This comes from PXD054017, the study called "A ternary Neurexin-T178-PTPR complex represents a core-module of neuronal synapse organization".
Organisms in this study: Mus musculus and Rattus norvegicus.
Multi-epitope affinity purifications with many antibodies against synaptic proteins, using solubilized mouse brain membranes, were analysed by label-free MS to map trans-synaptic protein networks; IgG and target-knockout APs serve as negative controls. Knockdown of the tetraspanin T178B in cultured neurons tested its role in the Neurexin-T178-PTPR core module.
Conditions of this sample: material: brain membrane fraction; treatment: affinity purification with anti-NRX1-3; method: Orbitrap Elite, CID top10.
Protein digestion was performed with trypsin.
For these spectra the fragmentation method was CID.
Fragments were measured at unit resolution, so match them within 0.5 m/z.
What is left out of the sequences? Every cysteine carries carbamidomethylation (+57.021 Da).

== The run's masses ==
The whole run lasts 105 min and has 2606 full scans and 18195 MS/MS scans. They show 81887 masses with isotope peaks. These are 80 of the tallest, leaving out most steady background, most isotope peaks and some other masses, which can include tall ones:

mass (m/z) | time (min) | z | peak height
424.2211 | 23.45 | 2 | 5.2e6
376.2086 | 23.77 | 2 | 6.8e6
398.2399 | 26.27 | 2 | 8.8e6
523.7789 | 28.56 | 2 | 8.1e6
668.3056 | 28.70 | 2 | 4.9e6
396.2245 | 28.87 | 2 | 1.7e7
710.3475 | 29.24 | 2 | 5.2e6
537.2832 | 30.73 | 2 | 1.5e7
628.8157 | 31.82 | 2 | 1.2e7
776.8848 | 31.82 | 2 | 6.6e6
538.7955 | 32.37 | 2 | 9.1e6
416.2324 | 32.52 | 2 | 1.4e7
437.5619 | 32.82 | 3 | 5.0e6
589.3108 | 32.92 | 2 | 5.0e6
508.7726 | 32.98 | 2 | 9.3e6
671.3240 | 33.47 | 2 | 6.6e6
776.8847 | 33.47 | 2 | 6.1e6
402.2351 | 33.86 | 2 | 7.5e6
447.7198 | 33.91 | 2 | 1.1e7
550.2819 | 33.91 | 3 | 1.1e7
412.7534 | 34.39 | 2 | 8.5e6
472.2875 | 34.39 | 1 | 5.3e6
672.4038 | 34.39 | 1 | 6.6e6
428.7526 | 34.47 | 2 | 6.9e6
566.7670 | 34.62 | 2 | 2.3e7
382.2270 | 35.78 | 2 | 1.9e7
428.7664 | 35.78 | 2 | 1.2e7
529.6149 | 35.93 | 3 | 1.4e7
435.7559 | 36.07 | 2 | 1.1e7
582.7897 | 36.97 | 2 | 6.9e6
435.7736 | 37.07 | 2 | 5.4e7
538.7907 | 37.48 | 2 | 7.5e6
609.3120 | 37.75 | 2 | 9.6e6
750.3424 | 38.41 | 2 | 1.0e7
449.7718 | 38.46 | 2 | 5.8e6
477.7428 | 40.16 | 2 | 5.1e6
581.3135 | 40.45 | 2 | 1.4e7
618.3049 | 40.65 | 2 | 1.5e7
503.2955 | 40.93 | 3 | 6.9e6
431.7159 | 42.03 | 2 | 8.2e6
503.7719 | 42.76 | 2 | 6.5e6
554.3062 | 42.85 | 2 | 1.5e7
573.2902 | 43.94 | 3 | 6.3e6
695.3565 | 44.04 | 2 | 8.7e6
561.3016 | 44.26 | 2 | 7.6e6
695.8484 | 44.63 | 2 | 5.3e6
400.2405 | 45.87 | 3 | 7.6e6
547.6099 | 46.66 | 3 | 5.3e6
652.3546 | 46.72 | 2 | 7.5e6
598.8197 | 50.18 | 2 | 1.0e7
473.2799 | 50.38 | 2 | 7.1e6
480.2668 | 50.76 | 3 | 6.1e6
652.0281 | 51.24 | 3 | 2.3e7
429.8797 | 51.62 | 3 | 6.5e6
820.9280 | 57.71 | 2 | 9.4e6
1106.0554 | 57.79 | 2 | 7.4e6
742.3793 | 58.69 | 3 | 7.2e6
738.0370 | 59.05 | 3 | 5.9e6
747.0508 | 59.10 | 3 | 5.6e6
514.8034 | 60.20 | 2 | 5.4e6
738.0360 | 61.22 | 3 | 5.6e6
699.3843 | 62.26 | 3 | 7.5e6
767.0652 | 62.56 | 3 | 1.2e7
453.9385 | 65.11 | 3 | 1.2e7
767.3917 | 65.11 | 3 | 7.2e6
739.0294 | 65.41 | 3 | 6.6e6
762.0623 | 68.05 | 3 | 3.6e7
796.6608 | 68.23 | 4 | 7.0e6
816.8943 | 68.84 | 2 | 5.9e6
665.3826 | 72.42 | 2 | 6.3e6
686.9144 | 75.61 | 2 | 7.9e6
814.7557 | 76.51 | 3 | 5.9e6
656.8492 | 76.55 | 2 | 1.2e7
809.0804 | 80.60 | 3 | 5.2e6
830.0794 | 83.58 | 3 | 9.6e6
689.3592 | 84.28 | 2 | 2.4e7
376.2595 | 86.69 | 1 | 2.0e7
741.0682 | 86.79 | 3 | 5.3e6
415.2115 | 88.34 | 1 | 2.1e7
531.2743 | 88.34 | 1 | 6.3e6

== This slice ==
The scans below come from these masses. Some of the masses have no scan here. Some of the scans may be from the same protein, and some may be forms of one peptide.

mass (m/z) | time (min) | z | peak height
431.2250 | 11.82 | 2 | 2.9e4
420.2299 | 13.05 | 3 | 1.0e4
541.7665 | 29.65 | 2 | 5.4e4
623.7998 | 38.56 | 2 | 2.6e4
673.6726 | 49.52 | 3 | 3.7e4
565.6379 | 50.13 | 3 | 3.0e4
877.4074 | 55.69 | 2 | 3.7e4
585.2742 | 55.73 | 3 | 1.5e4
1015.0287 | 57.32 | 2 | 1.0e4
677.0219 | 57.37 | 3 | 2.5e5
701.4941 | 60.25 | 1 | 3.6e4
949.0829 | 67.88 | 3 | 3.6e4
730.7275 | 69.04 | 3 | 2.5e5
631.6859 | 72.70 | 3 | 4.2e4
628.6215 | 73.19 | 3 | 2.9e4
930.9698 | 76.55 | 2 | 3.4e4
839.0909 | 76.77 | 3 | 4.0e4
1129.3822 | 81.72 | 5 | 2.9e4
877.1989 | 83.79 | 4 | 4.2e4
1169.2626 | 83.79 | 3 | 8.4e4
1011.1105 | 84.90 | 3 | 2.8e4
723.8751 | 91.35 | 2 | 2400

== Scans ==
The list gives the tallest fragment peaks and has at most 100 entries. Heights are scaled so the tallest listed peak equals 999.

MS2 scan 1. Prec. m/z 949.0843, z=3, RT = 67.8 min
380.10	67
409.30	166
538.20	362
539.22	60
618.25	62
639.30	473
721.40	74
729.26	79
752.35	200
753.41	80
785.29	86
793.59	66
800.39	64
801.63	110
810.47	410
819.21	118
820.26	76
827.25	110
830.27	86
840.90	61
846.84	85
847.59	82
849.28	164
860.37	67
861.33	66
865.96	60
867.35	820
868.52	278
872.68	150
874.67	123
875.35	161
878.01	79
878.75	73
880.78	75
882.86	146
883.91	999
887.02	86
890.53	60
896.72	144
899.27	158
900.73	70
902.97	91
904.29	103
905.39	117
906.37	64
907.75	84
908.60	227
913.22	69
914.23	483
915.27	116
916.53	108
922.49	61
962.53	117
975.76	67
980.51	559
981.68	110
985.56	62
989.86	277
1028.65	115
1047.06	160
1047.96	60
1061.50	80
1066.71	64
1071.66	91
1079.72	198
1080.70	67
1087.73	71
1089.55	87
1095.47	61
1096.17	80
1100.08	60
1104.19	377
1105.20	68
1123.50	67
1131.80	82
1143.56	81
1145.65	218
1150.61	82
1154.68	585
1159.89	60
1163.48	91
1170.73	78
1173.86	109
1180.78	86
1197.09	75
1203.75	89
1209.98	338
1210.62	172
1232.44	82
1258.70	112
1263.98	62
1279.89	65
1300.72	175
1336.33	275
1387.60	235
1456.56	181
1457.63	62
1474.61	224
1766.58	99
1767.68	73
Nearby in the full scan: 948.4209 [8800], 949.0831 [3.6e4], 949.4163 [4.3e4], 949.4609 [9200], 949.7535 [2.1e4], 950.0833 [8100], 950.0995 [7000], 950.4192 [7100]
Peak labels:
ion	m/z
y3	409.30
y4	538.20
y5	639.30
y6	752.35
y7	867.35
y8	980.51
y9	1079.72
b10	1143.56
b12	1387.60
b13	1474.61
b14++	819.21
b15	1766.58
b15++	883.91
b17++	989.86
b19++	1104.19
b20++	1154.68
b22++	1300.72
b23++	1336.33
y8-H2O	962.53
y9-H2O	1061.50
b13-H2O	1456.56
b14-H2O++	810.47
b20-H2O++	1145.65
b21-H2O++	1209.98
y4 isotope	539.22
y6 isotope	753.41
y7 isotope	868.52
y8 isotope	981.68
y9 isotope	1080.70
b13-H2O isotope	1457.63
b15 isotope	1767.68
Potential peptides: {"NPPPQDYESDDESYEVLDLTEYAR": "99%"}
Source protein: FUN14 domain-containing protein 1 (Fundc1, Q9DB70)

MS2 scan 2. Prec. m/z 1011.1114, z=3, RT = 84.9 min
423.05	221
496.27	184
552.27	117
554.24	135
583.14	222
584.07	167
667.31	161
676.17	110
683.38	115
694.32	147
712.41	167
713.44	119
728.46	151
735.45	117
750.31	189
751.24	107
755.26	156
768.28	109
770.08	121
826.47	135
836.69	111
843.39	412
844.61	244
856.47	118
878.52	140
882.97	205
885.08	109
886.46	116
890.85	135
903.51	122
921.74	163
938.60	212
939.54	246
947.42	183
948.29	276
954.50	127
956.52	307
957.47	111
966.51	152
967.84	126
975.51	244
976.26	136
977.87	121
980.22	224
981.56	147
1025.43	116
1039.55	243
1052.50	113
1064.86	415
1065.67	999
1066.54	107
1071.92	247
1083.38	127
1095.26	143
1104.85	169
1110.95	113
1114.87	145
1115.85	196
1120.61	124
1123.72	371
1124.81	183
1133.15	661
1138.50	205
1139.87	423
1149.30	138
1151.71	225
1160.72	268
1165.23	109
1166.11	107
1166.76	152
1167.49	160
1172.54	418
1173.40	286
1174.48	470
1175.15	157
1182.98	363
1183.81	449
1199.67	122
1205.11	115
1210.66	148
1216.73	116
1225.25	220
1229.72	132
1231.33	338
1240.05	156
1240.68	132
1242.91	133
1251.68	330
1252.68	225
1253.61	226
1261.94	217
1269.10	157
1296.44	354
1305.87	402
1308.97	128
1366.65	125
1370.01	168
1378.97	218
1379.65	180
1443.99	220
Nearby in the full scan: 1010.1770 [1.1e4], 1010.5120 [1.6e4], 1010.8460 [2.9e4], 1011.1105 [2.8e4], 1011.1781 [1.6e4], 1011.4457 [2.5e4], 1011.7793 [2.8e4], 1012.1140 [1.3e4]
Peak labels:
ion	m/z
y4	496.27
y5	583.14
y6	712.41
y7	843.39
y8	956.52
y10	1172.54
y15++	890.85
y16++	947.42
y18++	1039.55
y21++	1182.98
b3	423.05
b4	554.24
b5	667.31
b6	768.28
b8	954.50
b9	1025.43
b10	1138.50
b11	1251.68
b12	1366.65
b20++	1160.72
b21++	1225.25
b6-H2O	750.31
b19++ or y19-H2O++	1095.26
y24++ or b24++	1378.97
b6-H2O isotope	751.24
y8 isotope	957.47
y10 isotope	1173.40
b11 isotope	1252.68
Potential peptides: {"DCFMITGEAILDFNTMSEIMESGYTR": "99%"}
Source protein: Metal transporter CNNM2 (Cnnm2, Q3TWN3)

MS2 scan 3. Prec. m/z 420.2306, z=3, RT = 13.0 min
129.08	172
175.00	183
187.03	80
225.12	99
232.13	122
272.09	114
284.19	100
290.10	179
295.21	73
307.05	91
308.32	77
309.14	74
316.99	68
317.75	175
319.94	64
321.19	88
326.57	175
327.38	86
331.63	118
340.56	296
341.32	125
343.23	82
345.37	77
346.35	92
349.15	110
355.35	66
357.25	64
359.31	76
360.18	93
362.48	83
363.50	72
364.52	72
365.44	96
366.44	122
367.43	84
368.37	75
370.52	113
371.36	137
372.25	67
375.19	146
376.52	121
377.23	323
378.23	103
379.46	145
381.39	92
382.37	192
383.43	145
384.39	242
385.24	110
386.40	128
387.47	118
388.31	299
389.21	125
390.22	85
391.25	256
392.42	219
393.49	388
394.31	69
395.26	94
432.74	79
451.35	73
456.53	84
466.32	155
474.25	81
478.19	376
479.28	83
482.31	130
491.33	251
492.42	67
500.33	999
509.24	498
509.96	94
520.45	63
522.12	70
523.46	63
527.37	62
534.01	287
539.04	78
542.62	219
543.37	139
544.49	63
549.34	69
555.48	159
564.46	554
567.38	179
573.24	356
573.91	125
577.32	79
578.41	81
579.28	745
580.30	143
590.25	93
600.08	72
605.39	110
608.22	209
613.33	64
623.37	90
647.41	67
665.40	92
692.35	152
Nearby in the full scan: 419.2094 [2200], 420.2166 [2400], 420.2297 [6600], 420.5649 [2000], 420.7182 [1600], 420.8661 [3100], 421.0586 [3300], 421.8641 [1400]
Peak labels:
ion	m/z
y2	290.10
y3	377.23
y4	478.19
y5	579.28
y6	692.35
y9++	509.24
y10++	573.24
b5	567.38
b5++	284.19
b7++	391.25
y2-H2O	272.09
y3-NH3	360.18
y10-H2O++	564.46
b5-H2O	549.34
y3 isotope	378.23
y4 isotope	479.28
y5 isotope	580.30
Potential peptides: {"IKSHTLTTSDR": "99%"}
Source protein: Reticulon-4 receptor-like 1 (Rtn4rl1, Q8K0S5)

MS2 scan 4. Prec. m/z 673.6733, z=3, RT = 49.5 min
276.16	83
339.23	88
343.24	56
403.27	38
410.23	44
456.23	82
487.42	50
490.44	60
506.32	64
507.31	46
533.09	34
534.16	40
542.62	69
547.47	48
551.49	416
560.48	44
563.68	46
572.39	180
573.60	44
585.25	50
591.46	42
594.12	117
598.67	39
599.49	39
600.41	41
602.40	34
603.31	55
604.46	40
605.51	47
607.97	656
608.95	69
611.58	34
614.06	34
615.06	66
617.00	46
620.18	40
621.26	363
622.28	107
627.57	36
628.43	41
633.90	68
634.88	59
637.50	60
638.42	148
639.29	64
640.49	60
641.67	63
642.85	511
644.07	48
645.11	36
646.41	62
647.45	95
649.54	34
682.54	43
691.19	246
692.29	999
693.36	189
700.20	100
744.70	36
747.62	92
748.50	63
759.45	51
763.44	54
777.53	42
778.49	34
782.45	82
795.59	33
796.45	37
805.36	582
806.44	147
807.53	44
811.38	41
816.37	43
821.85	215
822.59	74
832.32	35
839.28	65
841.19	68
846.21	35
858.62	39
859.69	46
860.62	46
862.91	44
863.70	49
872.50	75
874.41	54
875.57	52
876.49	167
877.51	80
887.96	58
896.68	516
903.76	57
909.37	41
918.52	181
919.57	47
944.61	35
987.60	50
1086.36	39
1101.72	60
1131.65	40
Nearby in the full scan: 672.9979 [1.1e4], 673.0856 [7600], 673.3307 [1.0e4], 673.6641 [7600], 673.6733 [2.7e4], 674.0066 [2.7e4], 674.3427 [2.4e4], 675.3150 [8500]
Peak labels:
ion	m/z
y2	276.16
y4	506.32
y5	621.26
y6	692.29
y7	805.36
y8	918.52
y10++	572.39
y13++	782.45
y15++	896.68
b3	343.24
b4	456.23
b7	876.49
b9++	551.49
b10++	607.97
b12++	700.20
y5 isotope	622.28
y6 isotope	693.36
y7 isotope	806.44
b7 isotope	877.51
y8 isotope	919.57
Potential peptides: {"VQDIKYEPQLLADDDTR": "99%"}
Source protein: Protein C1orf43 homolog (Q8R092)

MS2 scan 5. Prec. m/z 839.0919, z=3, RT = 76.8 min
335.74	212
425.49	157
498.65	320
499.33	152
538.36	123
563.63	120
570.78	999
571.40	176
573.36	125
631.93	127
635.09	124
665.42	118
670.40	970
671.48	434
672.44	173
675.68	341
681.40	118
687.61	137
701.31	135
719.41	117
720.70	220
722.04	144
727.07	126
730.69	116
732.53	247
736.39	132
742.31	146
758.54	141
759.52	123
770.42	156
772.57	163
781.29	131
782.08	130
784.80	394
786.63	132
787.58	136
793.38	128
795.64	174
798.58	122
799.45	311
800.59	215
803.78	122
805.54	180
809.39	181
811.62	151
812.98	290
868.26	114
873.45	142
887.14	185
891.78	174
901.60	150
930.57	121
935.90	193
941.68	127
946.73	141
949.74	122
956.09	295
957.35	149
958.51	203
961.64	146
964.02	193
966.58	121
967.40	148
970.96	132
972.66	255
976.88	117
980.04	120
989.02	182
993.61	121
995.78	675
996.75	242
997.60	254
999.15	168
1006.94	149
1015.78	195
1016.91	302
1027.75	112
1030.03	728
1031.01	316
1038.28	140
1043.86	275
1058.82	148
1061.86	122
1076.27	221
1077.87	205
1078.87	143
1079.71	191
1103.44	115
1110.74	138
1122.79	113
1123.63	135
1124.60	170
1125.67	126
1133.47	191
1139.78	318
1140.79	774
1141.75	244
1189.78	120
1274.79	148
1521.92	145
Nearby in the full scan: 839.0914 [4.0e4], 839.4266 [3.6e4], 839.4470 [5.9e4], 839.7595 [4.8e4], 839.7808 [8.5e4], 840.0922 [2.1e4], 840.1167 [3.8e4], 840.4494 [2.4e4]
Peak labels:
ion	m/z
y5	573.36
y6	670.40
y7	799.45
y9	995.78
y9++	498.65
y10	1124.60
y12++	720.70
y13++	784.80
y16++	956.09
b7	736.39
b11++	631.93
b14++	809.39
b9-H2O	930.57
y6 isotope	671.48
y9 isotope	996.75
y10 isotope	1125.67
Potential peptides: {"MLSATTMIVQWEEPVEPN(deam)GLIR": "40%"}
Source protein: Receptor-type tyrosine-protein phosphatase S (Ptprs, B0V2N1), if the peptide is right

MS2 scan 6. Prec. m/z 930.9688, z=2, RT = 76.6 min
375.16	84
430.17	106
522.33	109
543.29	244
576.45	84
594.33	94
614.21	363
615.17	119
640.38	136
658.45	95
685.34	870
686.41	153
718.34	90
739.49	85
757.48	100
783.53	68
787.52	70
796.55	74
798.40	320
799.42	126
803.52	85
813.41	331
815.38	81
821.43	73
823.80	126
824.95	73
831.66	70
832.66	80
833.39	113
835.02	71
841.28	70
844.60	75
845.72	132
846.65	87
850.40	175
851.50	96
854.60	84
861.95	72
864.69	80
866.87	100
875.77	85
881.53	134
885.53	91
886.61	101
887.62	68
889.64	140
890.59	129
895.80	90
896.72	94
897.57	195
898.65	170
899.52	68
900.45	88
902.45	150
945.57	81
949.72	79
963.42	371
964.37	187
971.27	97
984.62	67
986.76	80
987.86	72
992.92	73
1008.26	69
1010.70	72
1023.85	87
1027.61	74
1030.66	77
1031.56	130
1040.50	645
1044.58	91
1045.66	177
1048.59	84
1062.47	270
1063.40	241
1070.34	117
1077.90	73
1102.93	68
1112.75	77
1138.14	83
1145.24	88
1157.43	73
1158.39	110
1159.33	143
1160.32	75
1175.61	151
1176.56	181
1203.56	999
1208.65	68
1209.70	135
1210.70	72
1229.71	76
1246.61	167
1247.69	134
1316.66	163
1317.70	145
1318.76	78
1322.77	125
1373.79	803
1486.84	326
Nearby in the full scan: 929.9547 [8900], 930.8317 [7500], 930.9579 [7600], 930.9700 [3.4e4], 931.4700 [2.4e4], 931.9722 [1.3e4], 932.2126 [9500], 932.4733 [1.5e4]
Peak labels:
ion	m/z
y4	522.33
y5	685.34
y6	813.41
y8	1040.50
y9	1203.56
y10	1316.66
y11	1373.79
y12	1486.84
y15++	902.45
b7	658.45
b8	821.43
b10	1048.59
b11	1176.56
b7-H2O	640.38
b8-H2O	803.52
b10-H2O	1030.66
b10-NH3	1031.56
y3 or b4	375.16
y5 isotope	686.41
y10 isotope	1317.70
Potential peptides: {"GM(ox)GLLGLYNLQYFAER": "99%"}
Source protein: ELMO domain-containing protein 1 (Elmod1, Q3V1U8)

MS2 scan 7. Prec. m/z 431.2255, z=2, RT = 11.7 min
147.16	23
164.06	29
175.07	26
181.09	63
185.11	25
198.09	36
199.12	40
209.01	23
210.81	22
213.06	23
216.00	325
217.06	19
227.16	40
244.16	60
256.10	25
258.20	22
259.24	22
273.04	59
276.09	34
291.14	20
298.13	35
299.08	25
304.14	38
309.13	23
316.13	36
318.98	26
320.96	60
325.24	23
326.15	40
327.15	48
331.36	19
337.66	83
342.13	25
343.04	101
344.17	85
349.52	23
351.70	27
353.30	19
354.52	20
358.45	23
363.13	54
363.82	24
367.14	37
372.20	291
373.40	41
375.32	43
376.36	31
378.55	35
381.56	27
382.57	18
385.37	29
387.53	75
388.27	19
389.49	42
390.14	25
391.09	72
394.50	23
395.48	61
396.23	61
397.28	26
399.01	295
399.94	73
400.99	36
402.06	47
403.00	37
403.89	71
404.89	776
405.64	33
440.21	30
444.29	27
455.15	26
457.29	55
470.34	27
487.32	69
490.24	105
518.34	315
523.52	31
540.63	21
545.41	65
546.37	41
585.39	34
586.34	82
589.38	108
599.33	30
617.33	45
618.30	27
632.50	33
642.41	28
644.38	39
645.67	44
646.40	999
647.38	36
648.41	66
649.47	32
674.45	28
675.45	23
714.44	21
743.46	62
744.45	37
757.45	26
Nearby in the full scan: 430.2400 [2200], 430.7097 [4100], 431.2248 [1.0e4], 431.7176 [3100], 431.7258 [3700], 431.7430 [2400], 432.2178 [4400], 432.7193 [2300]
Peak labels:
ion	m/z
y1	147.16
y2	276.09
y4	518.34
y5	646.40
b2	216.00
b3	344.17
b5	586.34
y2-H2O	258.20
b2-H2O	198.09
b2-NH3	199.12
b3-H2O	326.15
b3-NH3	327.15
b4-H2O	440.21
y5 isotope	647.38
Potential peptides: {"QSQNKEK": "90%", "SQGAITER": "5%"}
Another sequence also explains some of the peaks.
Source protein: Histone-lysine N-methyltransferase SETD2 (Setd2, E9Q5F9)

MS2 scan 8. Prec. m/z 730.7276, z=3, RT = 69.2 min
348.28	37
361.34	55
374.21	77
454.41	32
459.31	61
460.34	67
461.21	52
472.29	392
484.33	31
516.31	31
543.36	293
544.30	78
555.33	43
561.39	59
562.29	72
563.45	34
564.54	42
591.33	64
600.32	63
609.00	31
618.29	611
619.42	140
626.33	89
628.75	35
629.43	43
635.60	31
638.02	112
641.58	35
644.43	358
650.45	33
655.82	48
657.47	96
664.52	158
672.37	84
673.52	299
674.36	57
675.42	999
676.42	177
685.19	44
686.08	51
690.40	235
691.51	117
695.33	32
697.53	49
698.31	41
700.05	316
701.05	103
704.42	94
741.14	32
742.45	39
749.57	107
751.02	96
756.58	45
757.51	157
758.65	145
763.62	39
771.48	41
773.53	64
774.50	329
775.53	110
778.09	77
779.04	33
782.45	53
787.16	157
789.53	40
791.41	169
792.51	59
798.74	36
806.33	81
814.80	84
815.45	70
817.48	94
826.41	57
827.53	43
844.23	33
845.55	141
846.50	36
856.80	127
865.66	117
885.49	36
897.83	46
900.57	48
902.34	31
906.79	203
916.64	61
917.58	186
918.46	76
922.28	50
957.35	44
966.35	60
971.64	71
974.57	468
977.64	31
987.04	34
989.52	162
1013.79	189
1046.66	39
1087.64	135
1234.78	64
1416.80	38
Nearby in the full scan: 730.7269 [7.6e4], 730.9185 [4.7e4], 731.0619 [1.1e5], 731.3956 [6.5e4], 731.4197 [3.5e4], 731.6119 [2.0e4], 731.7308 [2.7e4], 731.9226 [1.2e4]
Peak labels:
ion	m/z
y6	675.42
y8	845.55
y9	916.64
y10	1013.79
y12++	564.54
y18++	917.58
y19++	974.57
b4	454.41
b12++	638.02
b13++	673.52
y6-H2O	657.47
b13-H2O++	664.52
b15-H2O++	749.57
y6 isotope	676.42
y8 isotope	846.50
Potential peptides: {"Q(deam)LNPENIRPGGPAGLSRSLGR": "50%", "QLN(deam)PENIRPGGPAGLSRSLGR": "35%"}
The fragments leave the site open.
Source protein: ATP-dependent RNA helicase DHX30 (Dhx30, Q99PU8)

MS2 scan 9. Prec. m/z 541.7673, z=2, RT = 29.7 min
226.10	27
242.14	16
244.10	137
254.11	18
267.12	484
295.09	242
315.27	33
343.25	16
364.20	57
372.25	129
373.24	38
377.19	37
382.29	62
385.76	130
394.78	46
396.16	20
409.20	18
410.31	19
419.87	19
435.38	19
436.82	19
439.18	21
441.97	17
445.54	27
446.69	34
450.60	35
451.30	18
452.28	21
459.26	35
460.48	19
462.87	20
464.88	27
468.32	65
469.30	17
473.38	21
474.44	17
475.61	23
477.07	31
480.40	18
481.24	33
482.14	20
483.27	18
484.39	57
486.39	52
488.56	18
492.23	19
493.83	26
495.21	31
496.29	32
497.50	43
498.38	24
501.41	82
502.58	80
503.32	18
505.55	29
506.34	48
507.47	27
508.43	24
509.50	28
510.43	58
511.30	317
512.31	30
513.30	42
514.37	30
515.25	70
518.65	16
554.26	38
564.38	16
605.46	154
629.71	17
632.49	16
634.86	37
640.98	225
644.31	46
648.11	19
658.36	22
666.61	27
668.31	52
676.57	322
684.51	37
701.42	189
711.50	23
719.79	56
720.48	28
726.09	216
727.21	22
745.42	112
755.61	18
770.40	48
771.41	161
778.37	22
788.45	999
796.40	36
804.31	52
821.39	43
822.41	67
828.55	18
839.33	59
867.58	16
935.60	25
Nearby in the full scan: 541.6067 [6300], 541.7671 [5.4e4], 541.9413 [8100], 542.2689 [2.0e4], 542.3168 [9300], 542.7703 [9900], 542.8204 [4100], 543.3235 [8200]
Peak labels:
ion	m/z
y2	244.10
y3	315.27
y4	372.25
y6	644.31
y7	701.42
y8	788.45
y9	935.60
b2	295.09
b3	382.29
b4	439.18
b5	554.26
b8	839.33
y8-H2O	770.40
y8-NH3	771.41
y8-H2O++	385.76
b3-H2O	364.20
b8-H2O	821.39
b8-NH3	822.41
a2	267.12
y4 isotope	373.24
Potential peptides: {"FFSGDR(cit)GAPK": "90%"}
Source protein: Myelin basic protein (Mbp, P02688, Rattus norvegicus)

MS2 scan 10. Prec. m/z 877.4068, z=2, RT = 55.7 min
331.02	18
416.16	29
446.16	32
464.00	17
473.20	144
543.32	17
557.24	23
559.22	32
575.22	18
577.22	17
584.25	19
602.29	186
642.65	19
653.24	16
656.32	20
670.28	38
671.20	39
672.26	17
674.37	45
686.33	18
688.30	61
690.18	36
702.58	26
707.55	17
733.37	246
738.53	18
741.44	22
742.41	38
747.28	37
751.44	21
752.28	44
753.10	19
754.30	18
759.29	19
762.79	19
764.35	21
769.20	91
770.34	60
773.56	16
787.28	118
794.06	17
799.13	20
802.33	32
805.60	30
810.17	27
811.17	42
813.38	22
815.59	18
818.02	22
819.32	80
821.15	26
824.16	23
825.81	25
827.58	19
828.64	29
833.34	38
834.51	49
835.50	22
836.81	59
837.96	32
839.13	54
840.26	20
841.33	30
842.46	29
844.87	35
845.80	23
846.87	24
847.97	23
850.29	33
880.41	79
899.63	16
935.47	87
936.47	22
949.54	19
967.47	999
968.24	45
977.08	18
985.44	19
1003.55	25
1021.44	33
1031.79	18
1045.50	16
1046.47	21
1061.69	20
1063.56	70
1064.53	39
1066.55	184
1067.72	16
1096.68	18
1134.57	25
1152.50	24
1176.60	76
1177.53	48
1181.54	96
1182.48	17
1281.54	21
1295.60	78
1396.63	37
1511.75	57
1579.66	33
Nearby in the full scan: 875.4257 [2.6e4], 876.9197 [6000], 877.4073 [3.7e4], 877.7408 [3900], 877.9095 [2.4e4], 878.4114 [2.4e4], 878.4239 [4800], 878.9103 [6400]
Peak labels:
ion	m/z
y4	416.16
y5	473.20
y6	602.29
y7	733.37
y8	880.41
y9	967.47
y10	1066.55
y11	1181.54
y12	1295.60
y13	1396.63
y14	1511.75
b6	688.30
b7	787.28
b9	1021.44
b10	1152.50
b11	1281.54
b15	1579.66
b6-H2O	670.28
b6-NH3	671.20
b7-H2O	769.20
b6-NH3 isotope	672.26
y10 isotope	1067.72
y11 isotope	1182.48
Potential peptides: {"LEDTNDVSFMEGGALR": "99%"}
Source protein: Metal transporter CNNM2 (Cnnm2, Q3TWN3)

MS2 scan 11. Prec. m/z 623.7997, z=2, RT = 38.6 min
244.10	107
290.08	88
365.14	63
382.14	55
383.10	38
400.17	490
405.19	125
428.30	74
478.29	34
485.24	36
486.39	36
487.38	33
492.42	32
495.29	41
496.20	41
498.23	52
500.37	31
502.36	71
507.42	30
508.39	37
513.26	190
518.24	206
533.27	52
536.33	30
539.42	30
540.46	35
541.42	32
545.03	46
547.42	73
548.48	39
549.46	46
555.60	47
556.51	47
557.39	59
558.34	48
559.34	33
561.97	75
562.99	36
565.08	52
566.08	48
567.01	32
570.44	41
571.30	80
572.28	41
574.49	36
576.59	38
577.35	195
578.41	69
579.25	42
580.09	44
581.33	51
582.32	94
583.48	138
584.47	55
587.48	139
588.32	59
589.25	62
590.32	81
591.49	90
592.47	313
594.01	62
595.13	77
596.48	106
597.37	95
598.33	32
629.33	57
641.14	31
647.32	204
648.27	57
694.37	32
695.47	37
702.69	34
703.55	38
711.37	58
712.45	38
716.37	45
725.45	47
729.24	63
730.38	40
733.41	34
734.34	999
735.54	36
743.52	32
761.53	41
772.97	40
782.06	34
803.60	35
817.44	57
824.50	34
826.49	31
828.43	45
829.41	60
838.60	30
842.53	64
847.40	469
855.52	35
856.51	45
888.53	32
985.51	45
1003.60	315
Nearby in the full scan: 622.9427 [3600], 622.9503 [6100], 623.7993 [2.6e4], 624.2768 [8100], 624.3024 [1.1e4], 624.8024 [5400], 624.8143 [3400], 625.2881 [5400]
Peak labels:
ion	m/z
y2	290.08
y3	405.19
y4	518.24
y5	647.32
y6	734.34
y7	847.40
y8	1003.60
b2	244.10
b3	400.17
b4	513.26
b6	729.24
y5-H2O	629.33
y7-H2O	829.41
y8-H2O	985.51
b3-H2O	382.14
b4-H2O	495.29
b4-NH3	496.20
b5-H2O	582.32
b6-H2O	711.37
b7-H2O	824.50
a4	485.24
y5 isotope	648.27
y6 isotope	735.54
Potential peptides: {"DQK(fo)LSELDDR": "90%"}
Source protein: Vesicle-associated membrane protein 2 (Vamp2, P63044) (or a close relative)

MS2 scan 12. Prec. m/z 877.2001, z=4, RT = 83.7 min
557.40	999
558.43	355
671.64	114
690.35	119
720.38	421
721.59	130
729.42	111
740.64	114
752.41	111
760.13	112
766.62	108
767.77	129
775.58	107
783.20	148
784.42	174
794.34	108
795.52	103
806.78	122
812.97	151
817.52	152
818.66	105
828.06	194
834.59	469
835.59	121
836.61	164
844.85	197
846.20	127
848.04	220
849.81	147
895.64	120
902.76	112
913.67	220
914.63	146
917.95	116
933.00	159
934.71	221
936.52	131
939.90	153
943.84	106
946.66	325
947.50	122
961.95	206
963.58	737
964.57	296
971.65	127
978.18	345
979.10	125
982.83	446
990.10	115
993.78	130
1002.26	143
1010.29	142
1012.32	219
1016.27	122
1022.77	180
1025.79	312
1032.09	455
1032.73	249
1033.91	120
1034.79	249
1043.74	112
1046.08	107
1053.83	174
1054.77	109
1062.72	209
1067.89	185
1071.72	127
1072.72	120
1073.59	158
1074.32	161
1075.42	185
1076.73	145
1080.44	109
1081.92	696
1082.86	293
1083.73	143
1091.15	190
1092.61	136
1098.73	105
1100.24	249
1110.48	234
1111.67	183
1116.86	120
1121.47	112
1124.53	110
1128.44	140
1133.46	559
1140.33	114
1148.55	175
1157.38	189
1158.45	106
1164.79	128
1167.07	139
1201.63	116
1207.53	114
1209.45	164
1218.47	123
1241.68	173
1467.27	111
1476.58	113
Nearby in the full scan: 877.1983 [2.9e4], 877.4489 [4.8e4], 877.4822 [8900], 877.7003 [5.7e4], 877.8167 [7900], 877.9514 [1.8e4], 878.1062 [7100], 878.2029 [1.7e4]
Peak labels:
ion	m/z
y5	557.40
y6	720.38
y7	834.59
y8	963.58
y9	1062.72
y18++	1025.79
y20++	1133.46
y22++	1218.47
b7	784.42
b8	913.67
b10	1071.72
b12	1241.68
b16++	836.61
b22++	1157.38
y5 isotope	558.43
y7 isotope	835.59
b8 isotope	914.63
y8 isotope	964.57
Potential peptides: {"TLEVLDLEGTGLTNQSAQTLLDMVENYPTALR": "99%"}
Source protein: Leucine-rich repeat-containing protein 73 (Lrrc73, Q587K4, Rattus norvegicus)

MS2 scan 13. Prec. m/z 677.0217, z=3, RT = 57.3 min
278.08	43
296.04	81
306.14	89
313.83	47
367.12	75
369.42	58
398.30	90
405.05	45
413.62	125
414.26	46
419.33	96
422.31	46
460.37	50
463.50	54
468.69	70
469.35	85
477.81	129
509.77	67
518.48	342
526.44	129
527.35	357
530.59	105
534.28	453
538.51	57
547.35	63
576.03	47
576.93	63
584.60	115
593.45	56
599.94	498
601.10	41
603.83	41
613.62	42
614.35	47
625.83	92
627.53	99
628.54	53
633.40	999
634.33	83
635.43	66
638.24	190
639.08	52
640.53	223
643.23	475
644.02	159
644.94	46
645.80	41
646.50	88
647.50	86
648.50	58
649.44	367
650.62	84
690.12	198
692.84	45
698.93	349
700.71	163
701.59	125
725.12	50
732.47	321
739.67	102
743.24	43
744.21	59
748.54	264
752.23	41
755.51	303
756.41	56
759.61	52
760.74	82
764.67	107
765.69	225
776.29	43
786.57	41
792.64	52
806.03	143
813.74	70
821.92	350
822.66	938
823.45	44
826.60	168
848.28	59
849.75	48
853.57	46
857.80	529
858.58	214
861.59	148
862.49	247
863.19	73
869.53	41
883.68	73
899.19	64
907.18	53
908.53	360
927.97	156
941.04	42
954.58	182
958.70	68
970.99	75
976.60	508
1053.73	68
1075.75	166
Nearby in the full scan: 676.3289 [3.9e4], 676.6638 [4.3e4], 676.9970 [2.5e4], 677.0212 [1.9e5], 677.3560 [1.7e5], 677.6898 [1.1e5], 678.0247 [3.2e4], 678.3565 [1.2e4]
Peak labels:
ion	m/z
y2	306.14
y3	419.33
y4	534.28
y5	633.40
y6	732.47
y7	861.59
y8	976.60
y9	1075.75
y9++	538.51
y11++	638.24
b3	398.30
b4	526.44
b5	627.53
b6	755.51
b7	826.60
b8	954.58
b8++	477.81
b9	1053.73
b9++	527.35
b11++	649.44
b12++	698.93
b13++	748.54
b14++	806.03
b15++	862.49
b9-H2O++	518.48
b11-H2O++	640.53
b12-H2O++	690.12
b13-H2O++	739.67
b16++ or y16-H2O++	927.97
b5 isotope	628.54
y5 isotope	634.33
b6 isotope	756.41
Potential peptides: {"RLQQTQAQVDEVVDIMR": "99%"}
Source protein: Vesicle-associated membrane protein 2 (Vamp2, P63044)

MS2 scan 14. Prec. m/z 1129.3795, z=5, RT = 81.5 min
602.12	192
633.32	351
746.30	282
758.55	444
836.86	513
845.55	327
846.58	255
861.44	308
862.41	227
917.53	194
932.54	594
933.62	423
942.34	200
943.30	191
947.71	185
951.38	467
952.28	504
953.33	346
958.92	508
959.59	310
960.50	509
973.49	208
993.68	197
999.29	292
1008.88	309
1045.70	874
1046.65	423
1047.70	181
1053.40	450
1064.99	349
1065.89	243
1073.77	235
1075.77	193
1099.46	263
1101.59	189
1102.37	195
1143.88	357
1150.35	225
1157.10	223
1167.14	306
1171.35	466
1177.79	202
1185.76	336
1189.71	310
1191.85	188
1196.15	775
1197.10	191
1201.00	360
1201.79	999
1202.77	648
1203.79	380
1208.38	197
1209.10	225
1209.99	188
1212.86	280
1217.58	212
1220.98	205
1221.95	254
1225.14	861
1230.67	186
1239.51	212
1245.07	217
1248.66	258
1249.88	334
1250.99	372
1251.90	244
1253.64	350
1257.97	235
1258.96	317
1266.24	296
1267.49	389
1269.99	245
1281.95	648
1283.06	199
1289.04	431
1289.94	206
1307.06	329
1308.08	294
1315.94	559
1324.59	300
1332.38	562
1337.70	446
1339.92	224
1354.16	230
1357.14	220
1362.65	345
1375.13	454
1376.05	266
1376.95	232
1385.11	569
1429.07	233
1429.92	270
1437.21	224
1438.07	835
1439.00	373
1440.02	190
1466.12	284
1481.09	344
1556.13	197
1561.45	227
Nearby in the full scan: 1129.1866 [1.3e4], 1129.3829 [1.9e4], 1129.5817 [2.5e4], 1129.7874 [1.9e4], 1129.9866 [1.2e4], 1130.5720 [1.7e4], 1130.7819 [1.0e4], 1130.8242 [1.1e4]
Peak labels: no assignments
Potential peptides: unidentified

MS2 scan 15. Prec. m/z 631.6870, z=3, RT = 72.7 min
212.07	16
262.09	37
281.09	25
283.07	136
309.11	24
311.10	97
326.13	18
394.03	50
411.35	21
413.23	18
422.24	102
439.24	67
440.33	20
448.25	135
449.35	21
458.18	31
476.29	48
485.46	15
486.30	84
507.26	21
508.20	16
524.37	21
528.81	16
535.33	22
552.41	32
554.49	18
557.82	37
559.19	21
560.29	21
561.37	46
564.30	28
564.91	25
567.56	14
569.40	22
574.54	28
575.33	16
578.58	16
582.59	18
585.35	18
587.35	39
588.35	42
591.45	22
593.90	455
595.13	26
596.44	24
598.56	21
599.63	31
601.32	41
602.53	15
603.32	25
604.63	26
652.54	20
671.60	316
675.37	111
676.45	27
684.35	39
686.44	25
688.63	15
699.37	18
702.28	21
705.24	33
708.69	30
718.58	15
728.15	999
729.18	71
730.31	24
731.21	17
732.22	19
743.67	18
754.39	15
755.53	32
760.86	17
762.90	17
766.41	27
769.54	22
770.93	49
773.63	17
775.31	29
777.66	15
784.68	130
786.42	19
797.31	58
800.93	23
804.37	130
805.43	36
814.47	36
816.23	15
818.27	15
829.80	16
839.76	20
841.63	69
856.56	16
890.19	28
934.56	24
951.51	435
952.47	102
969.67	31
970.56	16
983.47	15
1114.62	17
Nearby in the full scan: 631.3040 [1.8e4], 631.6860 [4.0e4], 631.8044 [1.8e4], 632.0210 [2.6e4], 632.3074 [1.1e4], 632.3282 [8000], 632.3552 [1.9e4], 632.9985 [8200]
Peak labels: no assignments
Potential peptides: unidentified

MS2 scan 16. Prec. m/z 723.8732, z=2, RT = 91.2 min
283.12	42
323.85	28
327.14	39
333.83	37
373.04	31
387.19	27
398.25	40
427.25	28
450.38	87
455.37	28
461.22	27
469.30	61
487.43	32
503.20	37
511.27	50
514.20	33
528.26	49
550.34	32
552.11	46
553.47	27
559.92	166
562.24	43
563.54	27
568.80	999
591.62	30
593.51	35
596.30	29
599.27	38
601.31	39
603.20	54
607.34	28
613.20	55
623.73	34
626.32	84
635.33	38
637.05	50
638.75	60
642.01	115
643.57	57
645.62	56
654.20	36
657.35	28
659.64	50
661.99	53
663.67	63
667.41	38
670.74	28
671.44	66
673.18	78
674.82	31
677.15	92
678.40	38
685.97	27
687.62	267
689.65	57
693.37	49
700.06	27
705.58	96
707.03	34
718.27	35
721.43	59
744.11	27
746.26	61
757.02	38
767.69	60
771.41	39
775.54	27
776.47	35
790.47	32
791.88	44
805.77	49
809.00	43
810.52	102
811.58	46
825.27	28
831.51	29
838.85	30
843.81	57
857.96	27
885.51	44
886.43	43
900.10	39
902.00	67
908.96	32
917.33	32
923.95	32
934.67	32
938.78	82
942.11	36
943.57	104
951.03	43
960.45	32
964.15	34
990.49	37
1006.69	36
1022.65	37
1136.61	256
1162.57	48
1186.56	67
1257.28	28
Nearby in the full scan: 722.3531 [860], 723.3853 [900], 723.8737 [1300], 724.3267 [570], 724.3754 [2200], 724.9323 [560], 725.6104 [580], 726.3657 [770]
Peak labels: no assignments
Potential peptides: unknown

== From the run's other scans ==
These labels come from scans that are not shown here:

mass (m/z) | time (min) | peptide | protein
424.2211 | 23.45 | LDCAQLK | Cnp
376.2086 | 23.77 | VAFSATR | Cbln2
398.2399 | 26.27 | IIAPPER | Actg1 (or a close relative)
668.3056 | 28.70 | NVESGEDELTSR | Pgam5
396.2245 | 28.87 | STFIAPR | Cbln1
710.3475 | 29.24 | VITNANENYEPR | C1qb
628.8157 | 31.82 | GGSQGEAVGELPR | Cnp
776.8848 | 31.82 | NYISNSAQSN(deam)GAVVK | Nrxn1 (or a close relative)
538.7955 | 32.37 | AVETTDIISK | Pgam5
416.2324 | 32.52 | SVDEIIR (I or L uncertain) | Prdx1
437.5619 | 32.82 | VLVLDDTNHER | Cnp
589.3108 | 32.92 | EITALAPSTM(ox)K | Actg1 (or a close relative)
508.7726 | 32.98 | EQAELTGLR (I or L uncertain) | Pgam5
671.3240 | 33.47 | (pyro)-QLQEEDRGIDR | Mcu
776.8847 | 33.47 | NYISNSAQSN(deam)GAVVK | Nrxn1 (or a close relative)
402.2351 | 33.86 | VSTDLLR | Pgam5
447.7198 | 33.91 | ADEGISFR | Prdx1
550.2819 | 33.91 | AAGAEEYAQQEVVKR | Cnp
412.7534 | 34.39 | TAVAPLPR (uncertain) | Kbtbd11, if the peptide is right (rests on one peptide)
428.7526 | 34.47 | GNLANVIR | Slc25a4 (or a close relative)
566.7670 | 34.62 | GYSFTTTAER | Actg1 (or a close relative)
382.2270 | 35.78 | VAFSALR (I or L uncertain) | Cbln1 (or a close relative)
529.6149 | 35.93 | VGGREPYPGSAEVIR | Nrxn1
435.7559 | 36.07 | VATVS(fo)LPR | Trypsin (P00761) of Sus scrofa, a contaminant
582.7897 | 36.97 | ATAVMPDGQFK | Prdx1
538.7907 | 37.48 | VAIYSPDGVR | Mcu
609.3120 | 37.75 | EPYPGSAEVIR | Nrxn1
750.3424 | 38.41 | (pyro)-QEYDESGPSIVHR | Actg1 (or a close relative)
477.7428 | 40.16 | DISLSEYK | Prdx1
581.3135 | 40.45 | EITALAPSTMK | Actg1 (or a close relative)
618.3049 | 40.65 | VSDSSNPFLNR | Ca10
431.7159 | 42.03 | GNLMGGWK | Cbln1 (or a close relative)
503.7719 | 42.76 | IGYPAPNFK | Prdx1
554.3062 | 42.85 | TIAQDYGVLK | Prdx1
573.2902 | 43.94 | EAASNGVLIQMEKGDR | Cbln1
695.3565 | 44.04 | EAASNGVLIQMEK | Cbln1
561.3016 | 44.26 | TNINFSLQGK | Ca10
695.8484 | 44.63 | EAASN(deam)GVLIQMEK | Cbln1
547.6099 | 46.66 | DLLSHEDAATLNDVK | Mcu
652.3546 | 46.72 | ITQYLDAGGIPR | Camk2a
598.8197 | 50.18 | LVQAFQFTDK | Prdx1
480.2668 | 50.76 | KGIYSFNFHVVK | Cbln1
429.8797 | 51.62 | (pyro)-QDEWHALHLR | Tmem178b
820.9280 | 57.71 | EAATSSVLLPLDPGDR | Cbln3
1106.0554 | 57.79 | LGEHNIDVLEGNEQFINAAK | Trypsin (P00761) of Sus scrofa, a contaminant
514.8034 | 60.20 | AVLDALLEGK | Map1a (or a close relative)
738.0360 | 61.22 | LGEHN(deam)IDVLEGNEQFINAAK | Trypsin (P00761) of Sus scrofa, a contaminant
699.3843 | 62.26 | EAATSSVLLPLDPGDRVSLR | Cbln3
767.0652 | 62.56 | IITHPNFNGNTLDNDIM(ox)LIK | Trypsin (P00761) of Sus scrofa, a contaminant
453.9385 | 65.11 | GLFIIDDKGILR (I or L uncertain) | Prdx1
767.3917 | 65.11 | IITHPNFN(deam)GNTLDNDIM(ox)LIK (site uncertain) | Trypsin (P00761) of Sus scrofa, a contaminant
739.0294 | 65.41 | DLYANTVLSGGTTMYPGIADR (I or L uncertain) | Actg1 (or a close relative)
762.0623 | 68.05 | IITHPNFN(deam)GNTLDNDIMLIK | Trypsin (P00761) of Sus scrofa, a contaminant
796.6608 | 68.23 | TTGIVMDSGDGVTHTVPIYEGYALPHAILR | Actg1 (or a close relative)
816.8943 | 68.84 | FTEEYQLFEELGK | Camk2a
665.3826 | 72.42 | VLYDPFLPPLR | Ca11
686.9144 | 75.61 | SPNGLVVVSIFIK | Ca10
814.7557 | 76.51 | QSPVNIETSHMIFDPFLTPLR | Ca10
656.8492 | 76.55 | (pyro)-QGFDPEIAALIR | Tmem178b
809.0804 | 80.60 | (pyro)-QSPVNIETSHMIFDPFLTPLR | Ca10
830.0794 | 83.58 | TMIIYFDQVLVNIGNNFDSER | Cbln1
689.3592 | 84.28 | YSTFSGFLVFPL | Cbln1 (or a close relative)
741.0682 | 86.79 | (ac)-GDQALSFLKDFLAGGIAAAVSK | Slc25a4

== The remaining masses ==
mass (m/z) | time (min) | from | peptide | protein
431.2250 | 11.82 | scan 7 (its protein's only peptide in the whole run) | QSQNKEK | Setd2 (rests on one peptide)
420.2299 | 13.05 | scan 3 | IKSHTLTTSDR | Rtn4rl1
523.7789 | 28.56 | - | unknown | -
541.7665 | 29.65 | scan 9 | FFSGDR(cit)GAPK | Mbp
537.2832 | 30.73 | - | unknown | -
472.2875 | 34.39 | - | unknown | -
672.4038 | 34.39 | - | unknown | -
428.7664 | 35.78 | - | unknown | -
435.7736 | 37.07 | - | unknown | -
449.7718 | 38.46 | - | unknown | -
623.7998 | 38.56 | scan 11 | DQK(fo)LSELDDR | Vamp2 (or a close relative)
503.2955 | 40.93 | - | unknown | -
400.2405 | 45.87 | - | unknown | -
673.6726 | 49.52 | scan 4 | VQDIKYEPQLLADDDTR | Protein C1orf43 homolog (Q8R092)
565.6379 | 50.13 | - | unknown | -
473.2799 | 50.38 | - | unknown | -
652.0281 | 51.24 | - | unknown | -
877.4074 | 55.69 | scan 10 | LEDTNDVSFMEGGALR | Cnnm2
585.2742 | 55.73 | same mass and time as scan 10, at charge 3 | LEDTNDVSFMEGGALR | Cnnm2
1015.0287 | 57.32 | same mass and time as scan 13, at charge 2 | RLQQTQAQVDEVVDIMR | Vamp2
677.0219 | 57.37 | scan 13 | RLQQTQAQVDEVVDIMR | Vamp2
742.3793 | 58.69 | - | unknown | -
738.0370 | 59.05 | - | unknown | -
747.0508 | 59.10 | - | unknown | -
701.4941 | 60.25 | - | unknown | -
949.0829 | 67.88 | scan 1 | NPPPQDYESDDESYEVLDLTEYAR | Fundc1
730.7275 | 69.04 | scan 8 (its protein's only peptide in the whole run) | Q(deam)LNPENIRPGGPAGLSRSLGR (site uncertain) | Dhx30 (rests on one peptide)
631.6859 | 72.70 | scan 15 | unknown | -
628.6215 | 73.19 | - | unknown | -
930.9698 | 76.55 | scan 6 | GM(ox)GLLGLYNLQYFAER | Elmod1
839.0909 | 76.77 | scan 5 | MLSATTMIVQWEEPVEPN(deam)GLIR (only a guess) | Ptprs, if the peptide is right
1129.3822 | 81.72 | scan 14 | unknown | -
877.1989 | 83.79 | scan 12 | TLEVLDLEGTGLTNQSAQTLLDMVENYPTALR | Lrrc73
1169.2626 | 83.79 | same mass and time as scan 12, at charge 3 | TLEVLDLEGTGLTNQSAQTLLDMVENYPTALR | Lrrc73
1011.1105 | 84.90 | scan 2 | DCFMITGEAILDFNTMSEIMESGYTR | Cnnm2
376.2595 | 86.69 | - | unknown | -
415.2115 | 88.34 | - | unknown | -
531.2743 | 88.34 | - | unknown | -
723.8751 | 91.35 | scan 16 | unknown | -

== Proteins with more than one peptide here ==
- Scans 2 and 10: 2 peptides of Metal transporter CNNM2 (Cnnm2, Q3TWN3). These scans cover residues 79-94 and 455-480 of its 875 residues.
- Scans 11 and 13: 2 peptides of Vesicle-associated membrane protein 2 (Vamp2, P63044). These scans cover residues 31-47 and 57-66 of its 116 residues. 1 of the peptides could also come from a close relative.